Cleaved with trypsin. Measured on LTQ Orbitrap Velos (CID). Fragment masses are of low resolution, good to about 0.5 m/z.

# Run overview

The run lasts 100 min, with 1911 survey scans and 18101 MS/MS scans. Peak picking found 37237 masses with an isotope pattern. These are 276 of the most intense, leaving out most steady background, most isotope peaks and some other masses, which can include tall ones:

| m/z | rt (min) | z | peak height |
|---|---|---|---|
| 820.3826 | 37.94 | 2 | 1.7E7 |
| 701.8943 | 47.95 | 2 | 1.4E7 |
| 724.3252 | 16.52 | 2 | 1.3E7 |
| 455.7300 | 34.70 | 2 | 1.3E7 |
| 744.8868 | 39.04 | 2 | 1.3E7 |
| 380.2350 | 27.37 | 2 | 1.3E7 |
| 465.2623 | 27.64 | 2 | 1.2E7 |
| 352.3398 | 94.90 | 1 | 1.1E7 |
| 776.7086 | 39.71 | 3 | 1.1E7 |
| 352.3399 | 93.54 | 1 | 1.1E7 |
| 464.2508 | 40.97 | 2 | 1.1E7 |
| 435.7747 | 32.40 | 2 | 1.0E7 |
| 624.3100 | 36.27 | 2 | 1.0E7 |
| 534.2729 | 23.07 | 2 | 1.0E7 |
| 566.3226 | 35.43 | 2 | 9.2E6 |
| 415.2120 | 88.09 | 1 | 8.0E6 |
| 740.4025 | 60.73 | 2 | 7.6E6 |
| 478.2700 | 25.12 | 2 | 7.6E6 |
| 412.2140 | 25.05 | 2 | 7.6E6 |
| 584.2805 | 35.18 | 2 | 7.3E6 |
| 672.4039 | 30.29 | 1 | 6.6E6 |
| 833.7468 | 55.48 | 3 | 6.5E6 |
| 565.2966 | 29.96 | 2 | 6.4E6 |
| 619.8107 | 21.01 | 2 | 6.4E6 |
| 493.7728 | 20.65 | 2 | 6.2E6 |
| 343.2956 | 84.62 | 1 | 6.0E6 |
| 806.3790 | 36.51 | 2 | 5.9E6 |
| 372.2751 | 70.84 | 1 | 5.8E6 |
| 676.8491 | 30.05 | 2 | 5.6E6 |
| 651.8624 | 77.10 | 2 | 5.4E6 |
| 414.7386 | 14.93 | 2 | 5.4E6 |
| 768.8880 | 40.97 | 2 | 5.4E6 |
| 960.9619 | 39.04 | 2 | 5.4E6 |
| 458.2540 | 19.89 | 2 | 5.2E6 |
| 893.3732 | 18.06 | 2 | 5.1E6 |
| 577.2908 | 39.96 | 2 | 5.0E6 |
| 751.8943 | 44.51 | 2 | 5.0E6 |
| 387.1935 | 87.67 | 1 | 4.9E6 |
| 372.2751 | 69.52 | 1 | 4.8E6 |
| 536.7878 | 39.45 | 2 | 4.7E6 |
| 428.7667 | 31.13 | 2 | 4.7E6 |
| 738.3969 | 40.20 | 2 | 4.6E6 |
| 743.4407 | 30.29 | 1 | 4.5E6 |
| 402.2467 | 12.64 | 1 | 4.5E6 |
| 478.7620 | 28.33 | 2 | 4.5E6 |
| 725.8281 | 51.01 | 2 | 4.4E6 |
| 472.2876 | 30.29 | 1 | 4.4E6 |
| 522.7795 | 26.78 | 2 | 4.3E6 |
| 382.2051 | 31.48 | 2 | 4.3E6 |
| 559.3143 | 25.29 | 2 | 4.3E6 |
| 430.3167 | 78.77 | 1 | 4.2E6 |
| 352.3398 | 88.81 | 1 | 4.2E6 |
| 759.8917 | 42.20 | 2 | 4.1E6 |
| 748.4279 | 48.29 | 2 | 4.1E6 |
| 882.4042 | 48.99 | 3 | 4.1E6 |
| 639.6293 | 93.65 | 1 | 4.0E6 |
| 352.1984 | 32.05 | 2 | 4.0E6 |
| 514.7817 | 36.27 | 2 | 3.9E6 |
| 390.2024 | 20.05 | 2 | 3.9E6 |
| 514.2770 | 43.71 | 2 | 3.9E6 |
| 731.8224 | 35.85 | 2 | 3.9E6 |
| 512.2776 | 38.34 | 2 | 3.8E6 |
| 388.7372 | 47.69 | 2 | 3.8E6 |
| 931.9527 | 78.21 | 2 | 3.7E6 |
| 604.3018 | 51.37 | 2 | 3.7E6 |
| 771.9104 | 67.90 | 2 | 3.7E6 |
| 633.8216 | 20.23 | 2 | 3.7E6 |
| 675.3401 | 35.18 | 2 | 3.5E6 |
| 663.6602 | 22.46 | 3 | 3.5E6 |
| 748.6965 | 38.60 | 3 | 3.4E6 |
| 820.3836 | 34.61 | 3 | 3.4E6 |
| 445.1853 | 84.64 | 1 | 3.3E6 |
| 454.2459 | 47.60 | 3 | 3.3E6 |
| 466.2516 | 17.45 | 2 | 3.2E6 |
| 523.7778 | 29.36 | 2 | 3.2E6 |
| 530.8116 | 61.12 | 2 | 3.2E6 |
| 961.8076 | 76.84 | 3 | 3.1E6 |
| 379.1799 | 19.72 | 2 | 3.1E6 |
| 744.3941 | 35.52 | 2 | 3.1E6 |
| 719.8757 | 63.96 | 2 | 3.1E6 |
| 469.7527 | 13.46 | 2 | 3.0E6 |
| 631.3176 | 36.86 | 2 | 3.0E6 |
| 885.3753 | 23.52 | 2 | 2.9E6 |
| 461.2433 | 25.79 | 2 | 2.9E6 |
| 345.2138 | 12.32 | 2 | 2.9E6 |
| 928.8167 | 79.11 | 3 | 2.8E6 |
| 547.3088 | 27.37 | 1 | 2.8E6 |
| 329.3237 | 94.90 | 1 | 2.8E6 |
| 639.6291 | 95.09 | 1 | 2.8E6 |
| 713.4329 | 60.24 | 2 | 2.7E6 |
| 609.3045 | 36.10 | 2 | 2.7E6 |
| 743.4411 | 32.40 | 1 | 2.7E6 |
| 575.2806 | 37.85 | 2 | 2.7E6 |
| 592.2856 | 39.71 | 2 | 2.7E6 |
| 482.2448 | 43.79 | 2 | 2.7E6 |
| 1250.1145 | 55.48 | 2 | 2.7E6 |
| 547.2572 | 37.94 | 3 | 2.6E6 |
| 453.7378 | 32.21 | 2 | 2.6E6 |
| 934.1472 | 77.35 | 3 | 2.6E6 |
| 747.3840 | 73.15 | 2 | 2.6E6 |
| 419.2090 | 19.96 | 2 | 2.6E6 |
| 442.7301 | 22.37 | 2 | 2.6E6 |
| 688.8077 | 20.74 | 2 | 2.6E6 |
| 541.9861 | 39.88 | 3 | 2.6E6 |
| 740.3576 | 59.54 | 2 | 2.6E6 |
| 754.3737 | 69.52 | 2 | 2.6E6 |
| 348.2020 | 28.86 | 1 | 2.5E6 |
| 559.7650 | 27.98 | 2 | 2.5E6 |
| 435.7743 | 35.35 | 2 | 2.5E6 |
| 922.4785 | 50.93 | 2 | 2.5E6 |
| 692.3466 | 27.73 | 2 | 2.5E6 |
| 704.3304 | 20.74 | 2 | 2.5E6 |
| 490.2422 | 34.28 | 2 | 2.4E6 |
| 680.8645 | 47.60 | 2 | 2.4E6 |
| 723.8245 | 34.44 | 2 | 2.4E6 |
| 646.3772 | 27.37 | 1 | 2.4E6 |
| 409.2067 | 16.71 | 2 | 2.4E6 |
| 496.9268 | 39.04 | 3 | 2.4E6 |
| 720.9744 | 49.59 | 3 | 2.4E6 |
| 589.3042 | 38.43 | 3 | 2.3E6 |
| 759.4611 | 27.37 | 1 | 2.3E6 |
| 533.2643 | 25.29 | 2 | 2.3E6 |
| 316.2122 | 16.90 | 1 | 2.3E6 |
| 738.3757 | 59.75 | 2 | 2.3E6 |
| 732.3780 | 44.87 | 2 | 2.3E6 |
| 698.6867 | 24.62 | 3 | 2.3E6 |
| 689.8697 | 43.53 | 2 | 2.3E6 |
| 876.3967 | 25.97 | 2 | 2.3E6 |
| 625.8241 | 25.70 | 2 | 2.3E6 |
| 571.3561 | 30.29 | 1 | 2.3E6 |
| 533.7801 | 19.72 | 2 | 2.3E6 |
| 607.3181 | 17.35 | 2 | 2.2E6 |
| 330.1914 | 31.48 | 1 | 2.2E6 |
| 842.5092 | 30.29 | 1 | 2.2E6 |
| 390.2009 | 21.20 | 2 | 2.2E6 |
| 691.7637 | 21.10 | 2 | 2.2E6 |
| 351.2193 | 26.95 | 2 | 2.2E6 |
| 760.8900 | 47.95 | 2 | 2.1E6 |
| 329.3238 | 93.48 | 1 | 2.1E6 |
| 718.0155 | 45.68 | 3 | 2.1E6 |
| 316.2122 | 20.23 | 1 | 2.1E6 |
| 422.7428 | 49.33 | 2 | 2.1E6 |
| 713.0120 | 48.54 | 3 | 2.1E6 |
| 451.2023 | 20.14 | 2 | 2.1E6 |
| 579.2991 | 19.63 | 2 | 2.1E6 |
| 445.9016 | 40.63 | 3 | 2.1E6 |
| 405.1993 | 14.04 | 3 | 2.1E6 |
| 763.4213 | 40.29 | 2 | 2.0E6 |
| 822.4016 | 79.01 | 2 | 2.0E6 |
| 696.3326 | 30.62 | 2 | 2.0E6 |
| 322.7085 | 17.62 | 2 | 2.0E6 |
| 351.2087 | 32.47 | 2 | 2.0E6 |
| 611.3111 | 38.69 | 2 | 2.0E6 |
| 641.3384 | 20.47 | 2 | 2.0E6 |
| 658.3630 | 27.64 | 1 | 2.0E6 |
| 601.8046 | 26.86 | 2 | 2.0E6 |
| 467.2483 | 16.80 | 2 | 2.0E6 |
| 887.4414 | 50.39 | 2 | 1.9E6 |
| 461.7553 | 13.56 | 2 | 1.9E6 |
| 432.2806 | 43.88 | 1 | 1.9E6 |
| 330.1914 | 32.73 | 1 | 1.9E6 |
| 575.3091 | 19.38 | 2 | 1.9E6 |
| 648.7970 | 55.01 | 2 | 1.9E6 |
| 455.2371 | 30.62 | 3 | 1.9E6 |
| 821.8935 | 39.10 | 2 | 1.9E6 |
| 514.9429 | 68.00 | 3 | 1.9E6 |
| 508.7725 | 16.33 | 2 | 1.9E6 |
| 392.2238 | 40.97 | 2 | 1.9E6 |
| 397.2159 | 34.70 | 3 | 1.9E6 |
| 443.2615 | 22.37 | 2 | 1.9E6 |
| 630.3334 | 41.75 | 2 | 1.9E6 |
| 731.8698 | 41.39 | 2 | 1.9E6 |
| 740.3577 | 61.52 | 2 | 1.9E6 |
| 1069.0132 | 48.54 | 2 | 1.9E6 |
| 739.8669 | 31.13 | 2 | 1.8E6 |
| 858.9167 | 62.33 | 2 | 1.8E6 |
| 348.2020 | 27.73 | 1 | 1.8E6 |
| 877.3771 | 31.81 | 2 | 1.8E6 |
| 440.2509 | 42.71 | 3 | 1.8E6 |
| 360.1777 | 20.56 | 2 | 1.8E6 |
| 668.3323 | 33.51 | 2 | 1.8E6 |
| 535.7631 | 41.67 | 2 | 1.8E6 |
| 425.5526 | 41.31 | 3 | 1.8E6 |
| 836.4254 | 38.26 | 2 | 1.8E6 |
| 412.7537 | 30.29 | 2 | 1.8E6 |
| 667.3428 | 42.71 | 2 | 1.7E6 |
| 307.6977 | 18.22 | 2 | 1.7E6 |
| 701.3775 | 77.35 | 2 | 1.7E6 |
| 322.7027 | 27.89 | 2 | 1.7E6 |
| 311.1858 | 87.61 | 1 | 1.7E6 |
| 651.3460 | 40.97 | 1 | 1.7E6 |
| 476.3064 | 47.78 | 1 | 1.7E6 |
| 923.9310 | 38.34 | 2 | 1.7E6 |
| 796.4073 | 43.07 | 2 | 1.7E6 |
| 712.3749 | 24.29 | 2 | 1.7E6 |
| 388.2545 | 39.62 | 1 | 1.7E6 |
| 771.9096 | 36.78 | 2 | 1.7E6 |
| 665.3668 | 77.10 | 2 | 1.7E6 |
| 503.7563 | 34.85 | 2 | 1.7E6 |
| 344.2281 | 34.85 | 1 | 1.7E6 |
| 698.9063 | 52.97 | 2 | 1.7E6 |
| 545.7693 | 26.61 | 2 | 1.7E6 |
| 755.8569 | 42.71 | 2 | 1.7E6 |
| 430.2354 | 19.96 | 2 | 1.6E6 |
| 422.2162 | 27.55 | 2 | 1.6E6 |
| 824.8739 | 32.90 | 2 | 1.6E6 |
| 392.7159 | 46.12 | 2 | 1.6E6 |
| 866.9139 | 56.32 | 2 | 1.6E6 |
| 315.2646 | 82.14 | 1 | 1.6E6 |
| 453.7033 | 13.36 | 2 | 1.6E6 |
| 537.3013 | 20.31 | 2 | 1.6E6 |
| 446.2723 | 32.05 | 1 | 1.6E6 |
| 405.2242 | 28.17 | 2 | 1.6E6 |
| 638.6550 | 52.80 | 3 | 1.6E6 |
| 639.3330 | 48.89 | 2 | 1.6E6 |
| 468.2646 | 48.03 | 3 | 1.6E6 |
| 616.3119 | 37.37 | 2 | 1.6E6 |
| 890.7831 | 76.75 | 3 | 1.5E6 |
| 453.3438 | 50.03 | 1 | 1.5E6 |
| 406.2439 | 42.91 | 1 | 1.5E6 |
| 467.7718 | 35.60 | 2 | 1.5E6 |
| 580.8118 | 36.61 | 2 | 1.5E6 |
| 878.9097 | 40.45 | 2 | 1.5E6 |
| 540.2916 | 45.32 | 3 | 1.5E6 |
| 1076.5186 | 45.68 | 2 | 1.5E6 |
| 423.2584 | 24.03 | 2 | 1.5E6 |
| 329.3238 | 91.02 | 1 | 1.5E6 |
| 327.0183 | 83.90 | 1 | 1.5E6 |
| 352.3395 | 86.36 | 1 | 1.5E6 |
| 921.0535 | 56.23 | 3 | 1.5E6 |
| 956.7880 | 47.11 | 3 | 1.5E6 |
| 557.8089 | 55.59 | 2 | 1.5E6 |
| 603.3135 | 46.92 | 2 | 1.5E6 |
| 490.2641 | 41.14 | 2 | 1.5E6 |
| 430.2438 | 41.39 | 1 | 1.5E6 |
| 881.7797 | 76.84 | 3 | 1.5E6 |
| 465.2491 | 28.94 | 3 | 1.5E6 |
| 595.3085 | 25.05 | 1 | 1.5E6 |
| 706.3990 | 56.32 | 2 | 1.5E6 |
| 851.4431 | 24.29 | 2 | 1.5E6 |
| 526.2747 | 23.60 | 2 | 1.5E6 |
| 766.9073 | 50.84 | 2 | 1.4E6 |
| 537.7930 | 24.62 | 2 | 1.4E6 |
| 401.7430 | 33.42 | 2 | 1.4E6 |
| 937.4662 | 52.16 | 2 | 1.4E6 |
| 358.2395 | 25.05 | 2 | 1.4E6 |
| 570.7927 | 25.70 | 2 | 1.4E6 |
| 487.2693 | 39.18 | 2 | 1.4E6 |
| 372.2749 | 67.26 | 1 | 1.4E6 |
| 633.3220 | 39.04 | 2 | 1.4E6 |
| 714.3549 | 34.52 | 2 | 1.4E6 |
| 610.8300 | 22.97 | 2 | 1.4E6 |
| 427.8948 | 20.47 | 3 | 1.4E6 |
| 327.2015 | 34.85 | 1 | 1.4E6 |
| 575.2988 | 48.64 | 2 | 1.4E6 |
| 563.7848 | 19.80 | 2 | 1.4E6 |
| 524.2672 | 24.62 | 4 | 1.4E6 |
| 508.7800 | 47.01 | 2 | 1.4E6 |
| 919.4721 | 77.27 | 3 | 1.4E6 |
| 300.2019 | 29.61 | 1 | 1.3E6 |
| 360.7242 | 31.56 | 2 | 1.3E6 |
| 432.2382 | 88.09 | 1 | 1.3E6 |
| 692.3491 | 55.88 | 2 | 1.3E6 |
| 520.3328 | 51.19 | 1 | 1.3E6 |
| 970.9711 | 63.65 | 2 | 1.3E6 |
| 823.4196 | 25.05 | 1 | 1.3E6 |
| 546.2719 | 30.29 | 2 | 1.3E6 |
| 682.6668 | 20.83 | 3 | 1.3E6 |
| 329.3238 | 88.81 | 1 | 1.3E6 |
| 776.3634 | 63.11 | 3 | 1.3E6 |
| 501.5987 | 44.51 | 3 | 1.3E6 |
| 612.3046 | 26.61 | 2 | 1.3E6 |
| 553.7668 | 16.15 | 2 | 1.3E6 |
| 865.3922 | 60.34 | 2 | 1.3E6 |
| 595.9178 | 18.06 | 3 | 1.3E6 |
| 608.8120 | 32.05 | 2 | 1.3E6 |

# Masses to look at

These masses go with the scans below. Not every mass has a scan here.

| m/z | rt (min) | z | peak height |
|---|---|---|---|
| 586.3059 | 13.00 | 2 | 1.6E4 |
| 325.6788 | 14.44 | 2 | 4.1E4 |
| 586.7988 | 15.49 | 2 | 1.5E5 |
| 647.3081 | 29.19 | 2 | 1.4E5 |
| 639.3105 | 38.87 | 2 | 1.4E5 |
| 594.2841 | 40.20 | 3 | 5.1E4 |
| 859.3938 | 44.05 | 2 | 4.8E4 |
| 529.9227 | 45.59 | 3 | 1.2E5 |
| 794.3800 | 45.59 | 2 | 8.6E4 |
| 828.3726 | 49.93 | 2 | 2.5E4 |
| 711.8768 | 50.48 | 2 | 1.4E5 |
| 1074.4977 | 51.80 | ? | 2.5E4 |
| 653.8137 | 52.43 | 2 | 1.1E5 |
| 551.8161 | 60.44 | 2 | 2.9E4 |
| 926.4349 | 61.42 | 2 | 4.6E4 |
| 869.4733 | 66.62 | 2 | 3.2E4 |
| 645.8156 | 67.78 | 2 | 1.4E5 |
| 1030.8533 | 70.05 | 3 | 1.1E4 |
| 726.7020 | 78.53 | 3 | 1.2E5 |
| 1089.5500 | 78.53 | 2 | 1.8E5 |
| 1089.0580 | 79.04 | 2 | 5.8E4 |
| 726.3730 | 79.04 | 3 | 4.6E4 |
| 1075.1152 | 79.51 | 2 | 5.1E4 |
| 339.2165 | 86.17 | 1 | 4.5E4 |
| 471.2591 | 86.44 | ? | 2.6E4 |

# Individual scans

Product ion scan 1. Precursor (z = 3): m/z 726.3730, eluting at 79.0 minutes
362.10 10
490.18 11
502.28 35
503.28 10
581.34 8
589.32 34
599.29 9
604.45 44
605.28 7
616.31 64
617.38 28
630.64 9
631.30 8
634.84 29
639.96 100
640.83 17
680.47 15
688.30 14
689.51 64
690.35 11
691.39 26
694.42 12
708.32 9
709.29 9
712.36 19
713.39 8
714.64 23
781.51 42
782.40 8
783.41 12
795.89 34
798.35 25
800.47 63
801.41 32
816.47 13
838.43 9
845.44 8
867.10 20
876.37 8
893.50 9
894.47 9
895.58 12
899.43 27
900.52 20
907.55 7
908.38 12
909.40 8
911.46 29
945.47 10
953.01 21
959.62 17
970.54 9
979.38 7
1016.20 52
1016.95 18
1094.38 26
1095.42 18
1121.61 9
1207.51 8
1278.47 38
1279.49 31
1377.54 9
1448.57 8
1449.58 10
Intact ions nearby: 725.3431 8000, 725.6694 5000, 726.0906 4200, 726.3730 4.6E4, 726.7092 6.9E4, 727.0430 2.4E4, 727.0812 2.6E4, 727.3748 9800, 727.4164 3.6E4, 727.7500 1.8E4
Call: SGETGDTFIADLAVAINGGQLK
ID confidence: 0.99
Peak labels:
mz,ion
502.28,y5
503.28,y5 13C
599.29,y6-NH3
604.45,b12²⁺
616.31,y6
617.38,y6 13C
639.96,b13²⁺
680.47,b14-H2O²⁺
689.51,b14²⁺
712.36,y7-NH3
713.39,y7-NH3 13C
781.51,b16²⁺
783.41,y8-NH3
800.47,y8
801.41,y8 13C
838.43,b17²⁺
867.10,b18²⁺
895.58,b19²⁺
899.43,y9
908.38,b9
909.40,b9 13C
953.01,y19²⁺
959.62,b20²⁺
970.54,y10
979.38,b10
1016.20,b21²⁺
1016.95,y20²⁺
1094.38,b11
1095.42,b11 13C
1207.51,b12
1278.47,b13
1279.49,b13 13C
1377.54,b14
1448.57,b15

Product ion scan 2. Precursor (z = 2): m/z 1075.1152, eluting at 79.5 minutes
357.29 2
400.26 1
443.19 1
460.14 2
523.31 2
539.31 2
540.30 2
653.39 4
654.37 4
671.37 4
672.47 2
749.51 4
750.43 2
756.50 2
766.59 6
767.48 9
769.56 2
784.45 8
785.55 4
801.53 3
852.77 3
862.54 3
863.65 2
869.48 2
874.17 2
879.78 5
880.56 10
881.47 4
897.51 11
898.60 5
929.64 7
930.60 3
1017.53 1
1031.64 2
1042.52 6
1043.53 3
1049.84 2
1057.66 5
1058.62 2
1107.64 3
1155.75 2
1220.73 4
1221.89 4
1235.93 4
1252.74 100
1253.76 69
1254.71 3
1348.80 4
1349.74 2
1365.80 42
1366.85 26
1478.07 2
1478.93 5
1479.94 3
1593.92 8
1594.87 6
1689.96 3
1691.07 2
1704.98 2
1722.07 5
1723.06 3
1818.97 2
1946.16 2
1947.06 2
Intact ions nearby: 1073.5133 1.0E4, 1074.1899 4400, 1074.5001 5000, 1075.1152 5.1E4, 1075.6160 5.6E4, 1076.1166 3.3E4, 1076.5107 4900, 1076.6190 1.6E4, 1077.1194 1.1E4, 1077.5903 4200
Call: ISNIQDILPLLQEIVQQGK
ID confidence: 0.99
Peak labels:
mz,ion
460.14,y4
539.31,b5-NH3
653.39,b6-H2O
671.37,b6
672.47,y6
767.48,b7-NH3
784.45,b7
785.55,b7 13C
801.53,y7
869.48,a8
880.56,b8-NH3
881.47,b8-NH3 13C
897.51,b8
898.60,b8 13C
929.64,y8
930.60,y8 13C
1042.52,y9
1043.53,y9 13C
1107.64,b10
1220.73,b11
1252.74,y11
1253.76,y11 13C
1365.80,y12
1366.85,y12 13C
1478.93,y13
1479.94,y13 13C
1593.92,y14
1594.87,y14 13C
1689.96,b15
1691.07,b15 13C
1704.98,y15-NH3
1722.07,y15
1723.06,y15 13C
1946.16,b17
1947.06,b17 13C

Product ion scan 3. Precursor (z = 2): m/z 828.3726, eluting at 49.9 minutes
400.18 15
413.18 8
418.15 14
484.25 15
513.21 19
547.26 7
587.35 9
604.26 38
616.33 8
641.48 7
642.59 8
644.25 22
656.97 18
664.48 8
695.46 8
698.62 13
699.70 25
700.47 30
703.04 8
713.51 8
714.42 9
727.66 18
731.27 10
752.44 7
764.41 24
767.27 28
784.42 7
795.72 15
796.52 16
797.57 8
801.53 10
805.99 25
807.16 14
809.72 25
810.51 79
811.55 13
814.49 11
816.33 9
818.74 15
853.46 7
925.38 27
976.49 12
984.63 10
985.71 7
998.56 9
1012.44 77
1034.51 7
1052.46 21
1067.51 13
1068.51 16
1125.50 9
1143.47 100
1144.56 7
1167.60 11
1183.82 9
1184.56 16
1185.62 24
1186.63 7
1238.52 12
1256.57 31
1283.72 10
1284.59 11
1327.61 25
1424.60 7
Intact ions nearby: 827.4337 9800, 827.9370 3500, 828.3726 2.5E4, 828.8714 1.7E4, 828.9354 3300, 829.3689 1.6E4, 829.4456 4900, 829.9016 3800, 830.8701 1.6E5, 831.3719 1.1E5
Call: DGGVAIMSTGYGEGEGR
ID confidence: 0.99
Peak labels:
mz,ion
400.18,b5
413.18,y8²⁺
418.15,y4
513.21,b6
547.26,y5
604.26,y6
616.33,a7
644.25,b7
664.48,y13²⁺
731.27,b8
767.27,y7
925.38,y9
1012.44,y10
1034.51,b11-H2O
1052.46,b11
1143.47,y11
1144.56,y11 13C
1238.52,b13
1256.57,y12
1327.61,y13
1424.60,b15

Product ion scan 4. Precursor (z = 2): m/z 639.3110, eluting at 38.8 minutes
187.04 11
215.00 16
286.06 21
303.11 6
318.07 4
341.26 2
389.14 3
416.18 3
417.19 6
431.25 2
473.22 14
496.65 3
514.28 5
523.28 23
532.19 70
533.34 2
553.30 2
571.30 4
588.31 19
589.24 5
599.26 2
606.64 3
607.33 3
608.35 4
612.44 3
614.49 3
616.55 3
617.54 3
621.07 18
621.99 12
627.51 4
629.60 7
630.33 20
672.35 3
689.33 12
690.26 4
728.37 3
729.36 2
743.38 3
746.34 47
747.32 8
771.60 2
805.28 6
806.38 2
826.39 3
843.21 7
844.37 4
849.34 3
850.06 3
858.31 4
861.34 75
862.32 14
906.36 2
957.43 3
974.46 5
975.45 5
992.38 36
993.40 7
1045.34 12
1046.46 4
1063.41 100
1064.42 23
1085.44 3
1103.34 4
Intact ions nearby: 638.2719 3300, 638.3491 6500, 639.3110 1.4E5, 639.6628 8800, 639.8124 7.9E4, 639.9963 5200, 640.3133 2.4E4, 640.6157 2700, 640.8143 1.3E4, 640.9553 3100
Call: TIAMDGTDGLQR
ID confidence: 0.99
Peak labels:
mz,ion
187.04,a2
215.00,b2
286.06,b3 or y2-NH3
303.11,y2
389.14,a4
416.18,y3
417.19,b4
431.25,y8²⁺
473.22,y4
496.65,y9²⁺
514.28,b5-H2O
523.28,y10-H2O²⁺
532.19,b5
533.34,b5 13C
588.31,y5
630.33,prec-H2O²⁺
689.33,y6
690.26,b7
728.37,y7-H2O
746.34,y7
747.32,y7 13C
805.28,b8
806.38,b8 13C
861.34,y8
862.32,b9
957.43,b10-H2O
974.46,y9-H2O
992.38,y9
993.40,y9 13C
1045.34,y10-H2O
1063.41,y10
1064.42,y10 13C
1085.44,b11-H2O

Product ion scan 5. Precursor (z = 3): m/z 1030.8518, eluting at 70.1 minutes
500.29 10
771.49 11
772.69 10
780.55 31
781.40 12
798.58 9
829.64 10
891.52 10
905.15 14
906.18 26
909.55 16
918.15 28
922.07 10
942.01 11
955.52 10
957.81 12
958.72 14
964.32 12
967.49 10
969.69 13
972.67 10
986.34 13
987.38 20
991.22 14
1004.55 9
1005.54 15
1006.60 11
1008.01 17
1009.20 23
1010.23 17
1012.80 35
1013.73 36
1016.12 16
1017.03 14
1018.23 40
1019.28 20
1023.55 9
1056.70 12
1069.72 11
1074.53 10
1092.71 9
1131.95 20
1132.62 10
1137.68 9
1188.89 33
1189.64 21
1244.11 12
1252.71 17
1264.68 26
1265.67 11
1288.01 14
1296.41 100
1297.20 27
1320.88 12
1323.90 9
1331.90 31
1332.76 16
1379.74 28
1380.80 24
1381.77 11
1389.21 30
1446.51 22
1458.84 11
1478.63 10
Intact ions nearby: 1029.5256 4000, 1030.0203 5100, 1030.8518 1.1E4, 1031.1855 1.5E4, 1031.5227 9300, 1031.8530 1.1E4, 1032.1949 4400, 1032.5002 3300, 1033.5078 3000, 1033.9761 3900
Call: SLNNASQNNVSIEKLVDQINESNQYIR
ID confidence: 0.99
Peak labels:
mz,ion
500.29,b5
780.55,y6
781.40,y6 13C
829.64,b8 or y21-H2O³⁺
891.52,y7-H2O
905.15,b17-H2O²⁺
909.55,y7
1005.54,y8-H2O
1006.60,y8-H2O 13C
1023.55,y8
1074.53,y18²⁺
1131.95,y19²⁺
1188.89,y20²⁺
1252.71,y21²⁺
1264.68,y10
1265.67,y10 13C
1296.41,y22²⁺
1320.88,b24²⁺
1331.90,y23²⁺
1379.74,y11
1380.80,y11 13C
1458.84,b26²⁺
1478.63,y12

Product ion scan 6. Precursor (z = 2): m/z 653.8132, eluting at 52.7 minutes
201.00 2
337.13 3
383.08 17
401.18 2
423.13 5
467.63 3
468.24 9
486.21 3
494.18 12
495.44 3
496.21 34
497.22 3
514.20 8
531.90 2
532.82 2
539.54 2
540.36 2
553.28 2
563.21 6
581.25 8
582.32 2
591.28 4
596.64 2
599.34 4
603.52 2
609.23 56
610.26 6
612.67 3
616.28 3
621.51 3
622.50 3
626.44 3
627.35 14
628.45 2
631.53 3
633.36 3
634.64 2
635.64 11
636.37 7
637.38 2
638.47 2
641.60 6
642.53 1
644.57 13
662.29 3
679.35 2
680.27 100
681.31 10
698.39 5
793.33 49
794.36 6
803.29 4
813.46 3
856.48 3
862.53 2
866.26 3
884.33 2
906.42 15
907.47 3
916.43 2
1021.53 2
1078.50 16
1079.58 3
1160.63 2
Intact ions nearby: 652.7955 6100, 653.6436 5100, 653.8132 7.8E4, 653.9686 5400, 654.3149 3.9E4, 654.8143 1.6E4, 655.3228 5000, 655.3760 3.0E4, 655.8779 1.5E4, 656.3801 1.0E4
Call: EVGDLIADAM[+15.9949]EK
ID confidence: 0.99
Peak labels:
mz,ion
383.08,b4-H2O
401.18,b4
423.13,y3
486.21,a5
494.18,y4
496.21,b5-H2O
514.20,b5
591.28,y5-H2O
599.34,a6
609.23,y5
610.26,y5 13C
627.35,b6
628.45,b6 13C
644.57,prec-H2O²⁺
662.29,y6-H2O
680.27,y6
681.31,y6 13C
698.39,b7
793.33,y7
794.36,y7 13C
813.46,b8
856.48,a9
884.33,b9
906.42,y8
907.47,y8 13C
1078.50,y10
1079.58,y10 13C

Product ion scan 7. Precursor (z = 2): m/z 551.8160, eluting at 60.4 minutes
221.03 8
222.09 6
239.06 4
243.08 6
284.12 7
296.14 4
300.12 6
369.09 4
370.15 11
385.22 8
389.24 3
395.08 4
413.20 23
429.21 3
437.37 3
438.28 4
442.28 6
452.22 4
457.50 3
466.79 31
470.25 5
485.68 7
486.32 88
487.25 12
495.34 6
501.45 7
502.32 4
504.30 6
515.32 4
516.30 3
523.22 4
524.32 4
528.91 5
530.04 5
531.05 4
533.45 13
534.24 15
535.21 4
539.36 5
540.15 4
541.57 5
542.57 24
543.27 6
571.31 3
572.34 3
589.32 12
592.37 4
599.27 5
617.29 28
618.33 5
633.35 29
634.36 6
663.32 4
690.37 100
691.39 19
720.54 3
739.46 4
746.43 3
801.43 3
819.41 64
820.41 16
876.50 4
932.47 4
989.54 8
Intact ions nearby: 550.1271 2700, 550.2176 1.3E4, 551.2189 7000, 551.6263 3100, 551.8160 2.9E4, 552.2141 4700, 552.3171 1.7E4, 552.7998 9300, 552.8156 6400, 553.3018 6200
Call: LLDQFPTLR
ID confidence: 0.65
Peak labels:
mz,ion
389.24,y3
452.22,b4-H2O
470.25,b4
486.32,y4
487.25,y4 13C
542.57,prec-H2O²⁺
589.32,a5
599.27,b5-H2O
617.29,b5
618.33,b5 13C
633.35,y5
634.36,y5 13C
876.50,y7
989.54,y8

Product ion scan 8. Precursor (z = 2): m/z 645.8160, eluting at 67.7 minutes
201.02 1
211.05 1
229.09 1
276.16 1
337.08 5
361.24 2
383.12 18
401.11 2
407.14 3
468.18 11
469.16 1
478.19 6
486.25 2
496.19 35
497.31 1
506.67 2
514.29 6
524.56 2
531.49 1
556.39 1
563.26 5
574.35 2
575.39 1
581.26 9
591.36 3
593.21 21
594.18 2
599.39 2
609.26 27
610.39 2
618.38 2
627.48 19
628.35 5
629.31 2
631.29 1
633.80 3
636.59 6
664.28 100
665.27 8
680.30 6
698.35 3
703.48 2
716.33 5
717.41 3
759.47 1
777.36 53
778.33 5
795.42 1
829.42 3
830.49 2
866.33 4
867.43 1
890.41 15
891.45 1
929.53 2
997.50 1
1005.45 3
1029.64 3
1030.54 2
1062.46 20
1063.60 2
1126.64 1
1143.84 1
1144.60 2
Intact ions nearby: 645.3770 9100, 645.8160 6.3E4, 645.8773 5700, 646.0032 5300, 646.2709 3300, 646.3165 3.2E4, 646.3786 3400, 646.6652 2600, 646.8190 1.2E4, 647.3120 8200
Compared with scan 6, the neutral mass is about 15.99 Da lighter. Recurring here: that scan's b5, b6 and b7. Moved by the same mass: scan 6's y3 to 407.14, y4 to 478.19, y5 to 593.21, y6 to 664.28, y7 to 777.36.
Call: EVGDLIADAMEK
ID confidence: 0.99
Peak labels:
mz,ion
276.16,y2
383.12,b4-H2O
407.14,y3
478.19,y4
486.25,a5
496.19,b5-H2O
497.31,b5-H2O 13C
514.29,b5
581.26,y11²⁺
593.21,y5
594.18,y5 13C
599.39,a6
609.26,b6-H2O
610.39,b6-H2O 13C
627.48,b6
628.35,b6 13C
664.28,y6
665.27,y6 13C
680.30,b7-H2O
698.35,b7
777.36,y7
778.33,y7 13C
866.33,b9-H2O
867.43,b9-H2O 13C
890.41,y8
891.45,y8 13C
1005.45,y9
1062.46,y10
1063.60,y10 13C

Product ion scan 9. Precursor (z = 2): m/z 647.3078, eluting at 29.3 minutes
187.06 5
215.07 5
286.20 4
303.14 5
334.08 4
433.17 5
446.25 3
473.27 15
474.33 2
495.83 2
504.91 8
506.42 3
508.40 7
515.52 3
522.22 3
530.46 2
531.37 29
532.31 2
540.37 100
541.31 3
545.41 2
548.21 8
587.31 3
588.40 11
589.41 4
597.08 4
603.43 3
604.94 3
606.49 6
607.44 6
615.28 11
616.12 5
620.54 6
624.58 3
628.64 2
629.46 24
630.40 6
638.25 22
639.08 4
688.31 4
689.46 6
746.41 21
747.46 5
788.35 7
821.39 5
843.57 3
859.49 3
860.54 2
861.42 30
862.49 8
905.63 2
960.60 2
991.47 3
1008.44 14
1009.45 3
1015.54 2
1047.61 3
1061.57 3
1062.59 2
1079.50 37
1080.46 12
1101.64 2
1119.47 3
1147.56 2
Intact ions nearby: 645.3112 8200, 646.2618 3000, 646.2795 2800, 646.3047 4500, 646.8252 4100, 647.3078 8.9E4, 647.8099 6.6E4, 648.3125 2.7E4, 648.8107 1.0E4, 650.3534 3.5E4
Against scan 4, this peptide measures about 15.99 Da heavier. The peaks in common include scan 4's b2, y2, y4, y5, y6, y7 and y8. Shifted by that mass, divided by the ion's charge: scan 4's b4 to 433.17, b5 to 548.21, b8 to 821.39, y9 to 1008.44, y9²⁺ to 504.91.
Call: TIAM[+15.9949]DGTDGLQR
ID confidence: 0.99
Peak labels:
mz,ion
215.07,b2
303.14,y2
433.17,b4
473.27,y4
474.33,y4 13C
504.91,y9²⁺
531.37,y10-H2O²⁺
540.37,y10²⁺
548.21,b5
587.31,b6-H2O
588.40,y5
589.41,y5 13C
638.25,prec-H2O²⁺
688.31,b7-H2O
689.46,y6
746.41,y7
747.46,y7 13C
821.39,b8
861.42,y8
862.49,y8 13C
1008.44,y9
1009.45,y9 13C
1061.57,y10-H2O
1062.59,y10-H2O 13C
1079.50,y10
1080.46,y10 13C
1119.47,b11

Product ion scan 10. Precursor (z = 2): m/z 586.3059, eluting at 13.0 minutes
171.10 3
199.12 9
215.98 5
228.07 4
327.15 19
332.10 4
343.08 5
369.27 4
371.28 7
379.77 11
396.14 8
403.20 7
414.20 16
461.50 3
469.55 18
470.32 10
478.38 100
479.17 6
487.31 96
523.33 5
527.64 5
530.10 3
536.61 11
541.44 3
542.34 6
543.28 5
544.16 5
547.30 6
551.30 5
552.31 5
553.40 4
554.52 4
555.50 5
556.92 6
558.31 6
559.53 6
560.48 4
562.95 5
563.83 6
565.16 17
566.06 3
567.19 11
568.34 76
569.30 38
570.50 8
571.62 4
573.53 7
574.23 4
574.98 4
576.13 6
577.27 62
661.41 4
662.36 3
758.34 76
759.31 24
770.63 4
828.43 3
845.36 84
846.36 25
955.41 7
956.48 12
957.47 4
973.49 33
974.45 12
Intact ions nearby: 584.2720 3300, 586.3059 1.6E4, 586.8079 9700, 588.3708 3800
Call: VVQSPNGSANAK
ID confidence: 0.99
Peak labels:
mz,ion
171.10,a2
199.12,b2
327.15,b3
332.10,y3
379.77,y8²⁺
396.14,b4-H2O
403.20,y4
414.20,b4
478.38,y10-H2O²⁺
487.31,y10²⁺
536.61,y11²⁺
547.30,y6
577.27,prec-H2O²⁺
661.41,y7
758.34,y8
759.31,y8 13C
828.43,y9-NH3
845.36,y9
846.36,y9 13C
955.41,y10-H2O
956.48,y10-NH3
957.47,y10-NH3 13C
973.49,y10
974.45,y10 13C

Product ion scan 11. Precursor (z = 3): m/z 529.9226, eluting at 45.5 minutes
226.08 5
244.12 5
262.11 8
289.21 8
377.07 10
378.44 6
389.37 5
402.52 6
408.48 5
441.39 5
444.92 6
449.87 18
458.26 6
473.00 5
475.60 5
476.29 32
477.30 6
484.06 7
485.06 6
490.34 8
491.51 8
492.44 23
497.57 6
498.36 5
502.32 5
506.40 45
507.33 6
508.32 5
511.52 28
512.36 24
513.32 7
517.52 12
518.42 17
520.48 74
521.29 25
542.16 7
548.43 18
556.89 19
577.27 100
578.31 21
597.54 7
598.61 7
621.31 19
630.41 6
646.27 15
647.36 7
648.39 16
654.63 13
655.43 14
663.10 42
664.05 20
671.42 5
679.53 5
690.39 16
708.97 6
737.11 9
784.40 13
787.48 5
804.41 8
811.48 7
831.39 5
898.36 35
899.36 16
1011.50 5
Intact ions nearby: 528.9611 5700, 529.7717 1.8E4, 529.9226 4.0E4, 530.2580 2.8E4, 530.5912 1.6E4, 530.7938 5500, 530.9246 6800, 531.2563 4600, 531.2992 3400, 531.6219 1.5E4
Call: DKVDYYNITVDDK
ID confidence: 0.99
Peak labels:
mz,ion
262.11,y2
289.21,y5²⁺
377.07,y3
449.87,b7²⁺
476.29,y4
477.30,y4 13C
506.40,b8²⁺
556.89,b9²⁺ or y9-H2O²⁺
577.27,y5
578.31,y5 13C
621.31,b5
690.39,y6
737.11,y12²⁺
784.40,b6
804.41,y7
898.36,b7
899.36,b7 13C
1011.50,b8

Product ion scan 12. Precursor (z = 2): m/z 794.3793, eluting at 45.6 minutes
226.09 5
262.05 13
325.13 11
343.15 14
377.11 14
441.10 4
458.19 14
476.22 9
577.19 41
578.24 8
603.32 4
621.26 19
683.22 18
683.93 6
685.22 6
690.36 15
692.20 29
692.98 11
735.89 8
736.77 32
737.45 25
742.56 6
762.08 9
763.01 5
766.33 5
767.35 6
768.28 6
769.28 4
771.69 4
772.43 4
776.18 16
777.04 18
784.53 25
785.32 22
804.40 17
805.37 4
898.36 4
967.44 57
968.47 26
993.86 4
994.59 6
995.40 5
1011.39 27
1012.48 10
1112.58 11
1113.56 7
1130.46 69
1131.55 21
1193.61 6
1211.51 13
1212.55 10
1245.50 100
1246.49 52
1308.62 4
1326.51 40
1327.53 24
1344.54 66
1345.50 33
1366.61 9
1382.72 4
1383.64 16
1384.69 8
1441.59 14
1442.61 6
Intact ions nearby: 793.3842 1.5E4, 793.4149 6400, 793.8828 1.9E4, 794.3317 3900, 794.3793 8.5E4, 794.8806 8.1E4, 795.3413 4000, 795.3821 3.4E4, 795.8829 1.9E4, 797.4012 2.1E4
The same neutral mass as scan 11, at another charge and at about the same time. Shared peaks include that scan's b8, y2, y3, y4, y5, y6, y7 and y12²⁺.
Call: DKVDYYNITVDDK
ID confidence: 0.99
Peak labels:
mz,ion
226.09,b2-H2O
262.05,y2
325.13,b3-H2O
343.15,b3
377.11,y3
441.10,b4-NH3
458.19,b4
476.22,y4
577.19,y5
578.24,y5 13C
603.32,b5-H2O
621.26,b5
690.36,y6
736.77,y12²⁺
766.33,b6-H2O
767.35,b6-NH3
804.40,y7
805.37,y7 13C
898.36,b7
967.44,y8
968.47,y8 13C
1011.39,b8
1012.48,b8 13C
1112.58,b9
1113.56,b9 13C
1130.46,y9
1131.55,y9 13C
1193.61,b10-H2O
1211.51,b10
1212.55,b10 13C
1245.50,y10
1246.49,y10 13C
1308.62,b11-H2O
1326.51,b11
1344.54,y11
1345.50,y11 13C
1441.59,b12
1442.61,b12 13C

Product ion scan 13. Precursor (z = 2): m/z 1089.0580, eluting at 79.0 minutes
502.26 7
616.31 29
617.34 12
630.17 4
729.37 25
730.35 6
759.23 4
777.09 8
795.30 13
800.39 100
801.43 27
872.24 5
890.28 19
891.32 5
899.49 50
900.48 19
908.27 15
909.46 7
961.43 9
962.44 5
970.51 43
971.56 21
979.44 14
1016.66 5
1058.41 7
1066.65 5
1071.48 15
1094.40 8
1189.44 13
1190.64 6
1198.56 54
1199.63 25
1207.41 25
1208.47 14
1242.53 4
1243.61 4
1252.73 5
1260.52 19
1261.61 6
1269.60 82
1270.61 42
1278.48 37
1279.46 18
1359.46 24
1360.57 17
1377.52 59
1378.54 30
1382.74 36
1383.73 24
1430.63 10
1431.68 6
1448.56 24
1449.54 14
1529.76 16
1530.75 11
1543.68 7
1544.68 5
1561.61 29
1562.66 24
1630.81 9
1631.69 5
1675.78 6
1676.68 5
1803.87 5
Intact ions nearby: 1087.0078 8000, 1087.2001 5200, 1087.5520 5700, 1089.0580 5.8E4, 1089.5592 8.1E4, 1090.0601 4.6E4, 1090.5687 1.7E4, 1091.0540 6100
Same neutral mass as scan 1, at another charge and at about the same time. The peaks in common include that scan's b13, b14, b15, y5, y6, y8, y9 and y10.
Call: SGETGDTFIADLAVAINGGQLK
ID confidence: 0.99
Peak labels:
mz,ion
502.26,y5
616.31,y6
617.34,y6 13C
630.17,b7-H2O
729.37,y7
730.35,y7 13C
777.09,b8-H2O
795.30,b8
800.39,y8
801.43,y8 13C
890.28,b9-H2O
899.49,y9
900.48,y9 13C
908.27,b9
909.46,b9 13C
961.43,b10-H2O
962.44,b10-H2O 13C
970.51,y10
971.56,y10 13C
979.44,b10
1066.65,y11-NH3
1094.40,b11
1189.44,b12-H2O
1190.64,b12-H2O 13C
1198.56,y12
1199.63,y12 13C
1207.41,b12
1208.47,b12 13C
1252.73,y13-NH3
1260.52,b13-H2O
1261.61,b13-H2O 13C
1269.60,y13
1270.61,y13 13C
1278.48,b13
1279.46,b13 13C
1359.46,b14-H2O
1360.57,b14-H2O 13C
1377.52,b14
1378.54,b14 13C
1382.74,y14
1383.73,y14 13C
1430.63,b15-H2O
1431.68,b15-H2O 13C
1448.56,b15
1449.54,b15 13C
1529.76,y15
1530.75,y15 13C
1543.68,b16-H2O
1561.61,b16
1562.66,b16 13C
1630.81,y16
1631.69,y16 13C
1675.78,b17
1676.68,b17 13C

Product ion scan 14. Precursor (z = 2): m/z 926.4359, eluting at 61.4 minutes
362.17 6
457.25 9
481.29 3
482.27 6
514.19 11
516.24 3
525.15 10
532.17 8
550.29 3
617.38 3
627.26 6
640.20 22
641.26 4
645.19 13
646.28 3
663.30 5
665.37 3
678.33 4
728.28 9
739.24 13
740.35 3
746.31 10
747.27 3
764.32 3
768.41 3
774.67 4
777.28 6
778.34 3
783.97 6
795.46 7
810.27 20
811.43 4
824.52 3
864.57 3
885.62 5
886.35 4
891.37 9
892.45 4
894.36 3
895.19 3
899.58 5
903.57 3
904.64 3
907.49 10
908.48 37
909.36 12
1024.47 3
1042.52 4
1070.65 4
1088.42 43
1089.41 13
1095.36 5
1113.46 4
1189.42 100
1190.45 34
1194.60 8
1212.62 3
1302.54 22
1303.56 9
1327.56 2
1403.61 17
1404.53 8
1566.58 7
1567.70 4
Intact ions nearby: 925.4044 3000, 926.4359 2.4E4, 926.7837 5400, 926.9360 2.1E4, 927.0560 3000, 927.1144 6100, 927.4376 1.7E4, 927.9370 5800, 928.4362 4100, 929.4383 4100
Call: EGVYTITYDAVDYTGGK
ID confidence: 0.99
Peak labels:
mz,ion
362.17,y4
525.15,y5
532.17,b5-H2O
550.29,b5
640.20,y6
641.26,y6 13C
645.19,b6-H2O
646.28,b6-H2O 13C
663.30,b6
739.24,y7
740.35,y7 13C
746.31,b7-H2O
764.32,b7
783.97,y14²⁺
810.27,y8
811.43,y8 13C
1024.47,b9-H2O
1088.42,y10
1089.41,y10 13C
1095.36,b10-H2O
1113.46,b10
1189.42,y11
1190.45,y11 13C
1194.60,b11-H2O
1212.62,b11
1302.54,y12
1303.56,y12 13C
1327.56,b12
1403.61,y13
1404.53,y13 13C
1566.58,y14
1567.70,y14 13C

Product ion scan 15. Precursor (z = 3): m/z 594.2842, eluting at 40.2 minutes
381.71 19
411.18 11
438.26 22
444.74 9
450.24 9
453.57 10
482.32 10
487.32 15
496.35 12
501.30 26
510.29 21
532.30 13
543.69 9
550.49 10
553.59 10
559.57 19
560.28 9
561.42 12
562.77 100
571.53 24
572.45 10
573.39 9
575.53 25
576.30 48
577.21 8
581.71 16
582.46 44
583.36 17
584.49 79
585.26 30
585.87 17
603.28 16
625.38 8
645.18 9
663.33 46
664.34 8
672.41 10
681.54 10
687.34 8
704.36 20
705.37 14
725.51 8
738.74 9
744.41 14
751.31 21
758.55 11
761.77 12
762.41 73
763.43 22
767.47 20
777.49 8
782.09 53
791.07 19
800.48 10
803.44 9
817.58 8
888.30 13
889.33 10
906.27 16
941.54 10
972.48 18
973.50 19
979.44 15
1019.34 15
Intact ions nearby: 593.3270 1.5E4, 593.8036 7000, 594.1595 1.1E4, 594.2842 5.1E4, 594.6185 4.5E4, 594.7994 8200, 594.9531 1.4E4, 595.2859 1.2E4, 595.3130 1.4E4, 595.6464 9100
Call: unknown

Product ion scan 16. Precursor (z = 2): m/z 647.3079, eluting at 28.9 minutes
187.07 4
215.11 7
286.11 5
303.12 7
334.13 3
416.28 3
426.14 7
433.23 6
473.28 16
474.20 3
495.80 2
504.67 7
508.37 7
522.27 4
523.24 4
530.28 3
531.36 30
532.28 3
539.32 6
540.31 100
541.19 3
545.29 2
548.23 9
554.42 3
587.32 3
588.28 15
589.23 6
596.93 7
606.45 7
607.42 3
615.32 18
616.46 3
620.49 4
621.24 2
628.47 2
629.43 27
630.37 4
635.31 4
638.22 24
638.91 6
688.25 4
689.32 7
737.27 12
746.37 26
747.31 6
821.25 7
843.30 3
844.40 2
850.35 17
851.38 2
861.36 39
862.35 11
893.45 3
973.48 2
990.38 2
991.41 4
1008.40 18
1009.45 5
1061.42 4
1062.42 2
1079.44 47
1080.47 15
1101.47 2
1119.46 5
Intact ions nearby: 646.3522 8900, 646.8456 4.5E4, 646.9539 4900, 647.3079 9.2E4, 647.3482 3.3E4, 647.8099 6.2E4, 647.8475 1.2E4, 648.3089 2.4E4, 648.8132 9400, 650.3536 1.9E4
Same precursor as scan 9 and at about the same time. Shared peaks include that scan's y5, y6, y7, y8, y9, y9²⁺, y10 and y10²⁺.
Call: TIAM[+15.9949]DGTDGLQR
ID confidence: 0.99
Peak labels:
mz,ion
187.07,a2
215.11,b2
303.12,y2
416.28,y3
433.23,b4
473.28,y4
474.20,y4 13C
504.67,y9²⁺
530.28,b5-H2O
531.36,y10-H2O²⁺
540.31,y10²⁺
548.23,b5
588.28,y5
589.23,y5 13C
638.22,prec-H2O²⁺
688.25,b7-H2O
689.32,y6
746.37,y7
747.31,y7 13C
821.25,b8
843.30,y8-H2O
850.35,a9
861.36,y8
862.35,y8 13C
973.48,b10-H2O
990.38,y9-H2O
1008.40,y9
1009.45,y9 13C
1061.42,y10-H2O
1079.44,y10
1080.47,y10 13C
1101.47,b11-H2O
1119.46,b11

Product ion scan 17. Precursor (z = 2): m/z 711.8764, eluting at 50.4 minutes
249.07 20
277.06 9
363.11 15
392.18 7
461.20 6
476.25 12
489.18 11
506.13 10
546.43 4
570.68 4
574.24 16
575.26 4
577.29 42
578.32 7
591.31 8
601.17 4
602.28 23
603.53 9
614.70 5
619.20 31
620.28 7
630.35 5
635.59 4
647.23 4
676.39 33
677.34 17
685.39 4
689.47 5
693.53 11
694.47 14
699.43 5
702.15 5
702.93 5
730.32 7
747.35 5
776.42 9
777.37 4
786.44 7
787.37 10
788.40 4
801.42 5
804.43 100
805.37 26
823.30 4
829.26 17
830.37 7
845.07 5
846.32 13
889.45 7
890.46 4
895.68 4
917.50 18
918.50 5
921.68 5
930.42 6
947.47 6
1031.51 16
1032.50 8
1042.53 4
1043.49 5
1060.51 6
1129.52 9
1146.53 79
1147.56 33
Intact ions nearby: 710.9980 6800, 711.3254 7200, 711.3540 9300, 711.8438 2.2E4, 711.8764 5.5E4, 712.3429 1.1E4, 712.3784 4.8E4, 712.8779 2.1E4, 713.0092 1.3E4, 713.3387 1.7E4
Call: YIDNIQVTLSEK
ID confidence: 0.99
Peak labels:
mz,ion
249.07,a2
277.06,b2
363.11,y3
392.18,b3
476.25,y4
489.18,b4-NH3
506.13,b4
574.24,y10²⁺
577.29,y5
578.32,y5 13C
591.31,a5
601.17,b5-H2O
602.28,b5-NH3
619.20,b5
620.28,b5 13C
630.35,y11²⁺
676.39,y6
677.34,y6 13C
730.32,b6-NH3
747.35,b6
786.44,y7-H2O
787.37,y7-NH3
788.40,y7-NH3 13C
804.43,y7
805.37,y7 13C
846.32,b7
917.50,y8
918.50,y8 13C
930.42,b8-NH3
947.47,b8
1031.51,y9
1042.53,b9-H2O
1043.49,b9-NH3
1060.51,b9
1129.52,b10-H2O or y10-NH3
1146.53,y10

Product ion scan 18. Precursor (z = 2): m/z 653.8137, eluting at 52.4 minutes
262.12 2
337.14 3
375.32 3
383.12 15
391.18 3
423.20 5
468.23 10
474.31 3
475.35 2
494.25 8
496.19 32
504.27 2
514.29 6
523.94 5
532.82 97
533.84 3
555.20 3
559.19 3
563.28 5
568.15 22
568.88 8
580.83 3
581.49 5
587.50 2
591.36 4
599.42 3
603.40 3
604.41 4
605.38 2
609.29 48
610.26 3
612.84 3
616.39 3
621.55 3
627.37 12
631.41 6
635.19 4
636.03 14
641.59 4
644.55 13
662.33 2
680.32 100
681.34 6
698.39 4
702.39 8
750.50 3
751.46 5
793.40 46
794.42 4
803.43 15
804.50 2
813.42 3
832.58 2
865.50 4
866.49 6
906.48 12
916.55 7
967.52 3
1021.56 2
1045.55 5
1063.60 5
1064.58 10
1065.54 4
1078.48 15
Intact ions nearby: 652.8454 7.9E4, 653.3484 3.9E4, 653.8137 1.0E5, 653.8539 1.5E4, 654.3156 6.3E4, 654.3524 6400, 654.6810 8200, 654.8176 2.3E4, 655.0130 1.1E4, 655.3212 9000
The same precursor as scan 6 and at about the same time. The peaks in common include that scan's b8, y3, y4, y5, y6, y7, y8 and y10.
Call: EVGDLIADAM[+15.9949]EK
ID confidence: 0.99
Peak labels:
mz,ion
383.12,b4-H2O
423.20,y3
494.25,y4
496.19,b5-H2O
514.29,b5
591.36,y5-H2O
609.29,y5
610.26,y5 13C
627.37,b6
662.33,y6-H2O
680.32,y6
681.34,y6 13C
698.39,b7
793.40,y7
794.42,y7 13C
813.42,b8
866.49,b9-H2O
906.48,y8
1021.56,y9
1078.48,y10

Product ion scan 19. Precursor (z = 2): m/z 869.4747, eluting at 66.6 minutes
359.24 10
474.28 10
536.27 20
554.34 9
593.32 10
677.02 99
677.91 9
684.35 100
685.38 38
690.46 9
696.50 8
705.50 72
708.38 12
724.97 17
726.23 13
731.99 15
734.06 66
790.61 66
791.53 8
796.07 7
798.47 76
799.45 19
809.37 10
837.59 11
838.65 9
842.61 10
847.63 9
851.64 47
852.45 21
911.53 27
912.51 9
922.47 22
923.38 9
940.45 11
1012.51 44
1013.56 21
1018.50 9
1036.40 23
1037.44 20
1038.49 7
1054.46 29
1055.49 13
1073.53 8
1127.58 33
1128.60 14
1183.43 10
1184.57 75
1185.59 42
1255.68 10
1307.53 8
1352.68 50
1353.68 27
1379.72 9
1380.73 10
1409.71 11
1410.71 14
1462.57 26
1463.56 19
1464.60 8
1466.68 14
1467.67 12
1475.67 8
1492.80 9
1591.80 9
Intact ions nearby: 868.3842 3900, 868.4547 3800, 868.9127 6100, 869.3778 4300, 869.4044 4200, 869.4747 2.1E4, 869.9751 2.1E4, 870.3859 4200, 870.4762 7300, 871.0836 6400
Call: GTIGGPAGDTLNPLDIVK
ID confidence: 0.99
Peak labels:
mz,ion
359.24,y3
474.28,y4
536.27,b7-H2O
554.34,b7
593.32,b8-H2O or y11²⁺
677.02,y13²⁺
684.35,y6
685.38,y6 13C
696.50,y14-H2O²⁺
705.50,y14²⁺
724.97,y15-H2O²⁺
726.23,b9
734.06,y15²⁺
790.61,y16²⁺
798.47,y7
799.45,y7 13C
809.37,b10-H2O
911.53,y8
912.51,y8 13C
922.47,b11-H2O
923.38,b11-H2O 13C
940.45,b11
1012.51,y9
1013.56,y9 13C
1036.40,b12-H2O
1054.46,b12
1055.49,b12 13C
1127.58,y10
1128.60,y10 13C
1184.57,y11
1185.59,y11 13C
1255.68,y12
1352.68,y13
1353.68,y13 13C
1379.72,b15
1380.73,b15 13C
1409.71,y14
1466.68,y15
1467.67,y15 13C
1475.67,b16-NH3
1492.80,b16
1591.80,b17

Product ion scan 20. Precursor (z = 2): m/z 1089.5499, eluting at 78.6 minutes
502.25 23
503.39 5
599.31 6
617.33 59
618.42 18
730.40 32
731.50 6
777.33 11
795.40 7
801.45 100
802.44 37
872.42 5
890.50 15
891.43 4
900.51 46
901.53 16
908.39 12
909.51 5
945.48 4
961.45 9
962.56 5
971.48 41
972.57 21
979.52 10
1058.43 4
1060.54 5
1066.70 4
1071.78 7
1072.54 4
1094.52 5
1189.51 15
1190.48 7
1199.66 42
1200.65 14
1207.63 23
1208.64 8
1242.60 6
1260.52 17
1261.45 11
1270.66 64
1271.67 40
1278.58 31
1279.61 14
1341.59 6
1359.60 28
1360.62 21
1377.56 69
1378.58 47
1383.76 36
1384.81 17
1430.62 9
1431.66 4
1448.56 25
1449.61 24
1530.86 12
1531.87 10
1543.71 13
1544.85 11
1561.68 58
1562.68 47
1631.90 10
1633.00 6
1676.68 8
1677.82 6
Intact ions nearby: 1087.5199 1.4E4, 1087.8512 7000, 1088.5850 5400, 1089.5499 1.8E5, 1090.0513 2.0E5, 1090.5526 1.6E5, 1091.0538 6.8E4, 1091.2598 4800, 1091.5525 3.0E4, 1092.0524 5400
Relative to scan 13, this peptide measures about 0.98 Da heavier. The peaks in common include scan 13's b10, b11, b12, b13, b14, b15, b16 and y5.
Call: SGETGDTFIADLAVAIN[+0.9840]GGQLK
ID confidence: 0.95
Peak labels:
mz,ion
502.25,y5
503.39,y5 13C
599.31,y6-H2O
617.33,y6
618.42,y6 13C
730.40,y7
731.50,y7 13C
777.33,b8-H2O
795.40,b8
801.45,y8
802.44,y8 13C
890.50,b9-H2O
891.43,b9-H2O 13C
900.51,y9
901.53,y9 13C
908.39,b9
909.51,b9 13C
961.45,b10-H2O
962.56,b10-H2O 13C
971.48,y10
972.57,y10 13C
979.52,b10
1066.70,y11-H2O
1094.52,b11
1189.51,b12-H2O
1190.48,b12-H2O 13C
1199.66,y12
1200.65,y12 13C
1207.63,b12
1208.64,b12 13C
1260.52,b13-H2O
1261.45,b13-H2O 13C
1270.66,y13
1271.67,y13 13C
1278.58,b13
1279.61,b13 13C
1359.60,b14-H2O
1360.62,b14-H2O 13C
1377.56,b14
1378.58,b14 13C
1383.76,y14
1384.81,y14 13C
1430.62,b15-H2O
1448.56,b15
1449.61,b15 13C
1530.86,y15
1531.87,y15 13C
1543.71,b16-H2O
1544.85,b16-H2O 13C
1561.68,b16
1562.68,b16 13C
1631.90,y16
1633.00,y16 13C
1676.68,b17
1677.82,b17 13C

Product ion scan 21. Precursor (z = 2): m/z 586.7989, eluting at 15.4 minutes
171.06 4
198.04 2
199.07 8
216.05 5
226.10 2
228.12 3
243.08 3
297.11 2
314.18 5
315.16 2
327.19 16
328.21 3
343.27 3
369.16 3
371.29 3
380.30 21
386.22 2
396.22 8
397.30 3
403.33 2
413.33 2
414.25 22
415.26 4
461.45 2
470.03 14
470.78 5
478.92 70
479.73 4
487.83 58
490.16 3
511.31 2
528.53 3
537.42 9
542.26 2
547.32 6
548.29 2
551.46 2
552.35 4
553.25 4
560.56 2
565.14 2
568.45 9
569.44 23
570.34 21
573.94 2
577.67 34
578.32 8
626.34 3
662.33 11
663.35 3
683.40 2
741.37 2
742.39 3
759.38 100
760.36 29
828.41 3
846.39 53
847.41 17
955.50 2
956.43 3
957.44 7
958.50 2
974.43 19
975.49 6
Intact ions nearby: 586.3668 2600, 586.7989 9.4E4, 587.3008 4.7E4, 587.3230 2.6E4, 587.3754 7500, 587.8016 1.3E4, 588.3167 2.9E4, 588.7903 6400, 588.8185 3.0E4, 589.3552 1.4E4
Relative to scan 10, the neutral mass is about 0.99 Da heavier. Shared peaks include scan 10's b2, b3, b4, y4 and y6.
Call: VVQSPN[+0.9840]GSANAK
ID confidence: 0.99
Peak labels:
mz,ion
171.06,a2
199.07,b2
314.18,y3-H2O
327.19,b3
380.30,y8²⁺
396.22,b4-H2O
403.33,y4
414.25,b4
415.26,b4 13C
478.92,y10-H2O²⁺
487.83,y10²⁺
490.16,y5
511.31,b5
537.42,y11²⁺
547.32,y6
548.29,y6 13C
577.67,prec-H2O²⁺
626.34,b6
662.33,y7
663.35,y7 13C
683.40,b7
741.37,y8-H2O
759.38,y8
760.36,y8 13C
828.41,y9-H2O
846.39,y9
847.41,y9 13C
955.50,b10
956.43,y10-H2O
957.44,y10-NH3
958.50,y10-NH3 13C
974.43,y10
975.49,y10 13C

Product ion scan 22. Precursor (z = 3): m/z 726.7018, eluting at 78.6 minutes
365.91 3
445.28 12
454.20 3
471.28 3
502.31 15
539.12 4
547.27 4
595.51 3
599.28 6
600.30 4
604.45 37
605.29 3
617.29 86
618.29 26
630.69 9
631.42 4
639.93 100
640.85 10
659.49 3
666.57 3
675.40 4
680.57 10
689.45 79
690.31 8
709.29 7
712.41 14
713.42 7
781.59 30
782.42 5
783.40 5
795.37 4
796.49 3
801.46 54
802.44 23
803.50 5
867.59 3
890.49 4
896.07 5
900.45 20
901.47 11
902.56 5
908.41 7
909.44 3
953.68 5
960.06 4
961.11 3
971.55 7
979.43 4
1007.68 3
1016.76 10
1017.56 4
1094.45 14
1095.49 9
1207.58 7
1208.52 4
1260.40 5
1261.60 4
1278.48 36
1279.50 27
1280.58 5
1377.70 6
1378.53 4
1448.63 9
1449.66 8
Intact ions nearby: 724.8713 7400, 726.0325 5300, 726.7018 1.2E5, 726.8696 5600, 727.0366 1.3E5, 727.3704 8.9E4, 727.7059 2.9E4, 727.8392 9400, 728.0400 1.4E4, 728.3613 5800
The same neutral mass as scan 20, in a different charge state and at about the same time. Recurring here: that scan's b13, b14, b15, y5, y6, y8, y9 and y10.
Call: SGETGDTFIADLAVAIN[+0.9840]GGQLK
ID confidence: 0.99
Peak labels:
mz,ion
445.28,y4
502.31,y5
547.27,b6
599.28,y6-H2O
604.45,b12²⁺
617.29,y6
618.29,y6 13C
630.69,b13-H2O²⁺
639.93,b13²⁺
680.57,b14-H2O²⁺
689.45,b14²⁺
712.41,y7-H2O
781.59,b16²⁺
783.40,y8-H2O
795.37,b8
801.46,y8
802.44,y8 13C
867.59,b18²⁺
896.07,b19²⁺
900.45,y9
901.47,y9 13C
908.41,b9
909.44,b9 13C
960.06,b20²⁺
971.55,y10
979.43,b10
1016.76,b21²⁺
1094.45,b11
1095.49,b11 13C
1207.58,b12
1208.52,b12 13C
1278.48,b13
1279.50,b13 13C
1377.70,b14
1378.53,b14 13C
1448.63,b15
1449.66,b15 13C

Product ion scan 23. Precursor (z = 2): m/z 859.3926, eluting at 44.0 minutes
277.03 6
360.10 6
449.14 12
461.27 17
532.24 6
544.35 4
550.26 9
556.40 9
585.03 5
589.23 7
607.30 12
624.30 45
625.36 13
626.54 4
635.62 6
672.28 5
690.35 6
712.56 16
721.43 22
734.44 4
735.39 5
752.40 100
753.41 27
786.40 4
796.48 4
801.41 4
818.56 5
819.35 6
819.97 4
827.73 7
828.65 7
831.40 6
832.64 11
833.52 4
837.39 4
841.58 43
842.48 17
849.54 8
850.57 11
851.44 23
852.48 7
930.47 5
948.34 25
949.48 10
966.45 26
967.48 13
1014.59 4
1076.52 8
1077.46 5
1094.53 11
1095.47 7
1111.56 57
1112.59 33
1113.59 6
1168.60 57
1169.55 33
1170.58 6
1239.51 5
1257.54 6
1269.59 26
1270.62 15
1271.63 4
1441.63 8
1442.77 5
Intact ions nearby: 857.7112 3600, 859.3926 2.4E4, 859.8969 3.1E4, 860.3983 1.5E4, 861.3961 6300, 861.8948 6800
Call: FEGDTGPYVQYTNAR
ID confidence: 0.99
Peak labels:
mz,ion
277.03,b2
360.10,y3
449.14,b4
461.27,y4
532.24,b5-H2O
550.26,b5
556.40,y9²⁺
585.03,y10²⁺
589.23,b6-H2O
607.30,b6
624.30,y5
625.36,y5 13C
712.56,y13-H2O²⁺
721.43,y13²⁺
734.44,y6-H2O
735.39,y6-NH3
752.40,y6
753.41,y6 13C
850.57,prec-H2O²⁺
851.44,y7
852.48,y7 13C
948.34,b9-H2O
949.48,b9-H2O 13C
966.45,b9
967.48,b9 13C
1014.59,y8
1076.52,b10-H2O
1094.53,b10
1095.47,b10 13C
1111.56,y9
1112.59,y9 13C
1168.60,y10
1169.55,y10 13C
1239.51,b11-H2O
1257.54,b11
1269.59,y11
1270.62,y11 13C
1441.63,y13
1442.77,y13 13C

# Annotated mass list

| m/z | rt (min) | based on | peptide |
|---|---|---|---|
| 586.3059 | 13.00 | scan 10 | VVQSPNGSANAK |
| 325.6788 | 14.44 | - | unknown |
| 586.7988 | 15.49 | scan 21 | VVQSPN[+0.9840]GSANAK |
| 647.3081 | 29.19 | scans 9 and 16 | TIAM[+15.9949]DGTDGLQR |
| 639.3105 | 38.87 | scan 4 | TIAMDGTDGLQR |
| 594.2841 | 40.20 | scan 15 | unknown |
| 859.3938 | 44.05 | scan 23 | FEGDTGPYVQYTNAR |
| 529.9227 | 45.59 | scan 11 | DKVDYYNITVDDK |
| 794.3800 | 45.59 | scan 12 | DKVDYYNITVDDK |
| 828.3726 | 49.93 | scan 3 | DGGVAIMSTGYGEGEGR |
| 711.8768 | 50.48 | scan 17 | YIDNIQVTLSEK |
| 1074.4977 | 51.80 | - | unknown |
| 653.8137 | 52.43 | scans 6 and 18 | EVGDLIADAM[+15.9949]EK |
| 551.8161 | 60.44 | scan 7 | LLDQFPTLR (uncertain) |
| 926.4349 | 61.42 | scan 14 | EGVYTITYDAVDYTGGK |
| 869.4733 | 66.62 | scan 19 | GTIGGPAGDTLNPLDIVK |
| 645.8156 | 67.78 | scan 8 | EVGDLIADAMEK |
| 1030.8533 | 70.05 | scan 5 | SLNNASQNNVSIEKLVDQINESNQYIR |
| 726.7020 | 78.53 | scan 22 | SGETGDTFIADLAVAIN[+0.9840]GGQLK |
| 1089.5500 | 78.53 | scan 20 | SGETGDTFIADLAVAIN[+0.9840]GGQLK |
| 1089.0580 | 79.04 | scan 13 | SGETGDTFIADLAVAINGGQLK |
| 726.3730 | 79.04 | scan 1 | SGETGDTFIADLAVAINGGQLK |
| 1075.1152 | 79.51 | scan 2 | ISNIQDILPLLQEIVQQGK |
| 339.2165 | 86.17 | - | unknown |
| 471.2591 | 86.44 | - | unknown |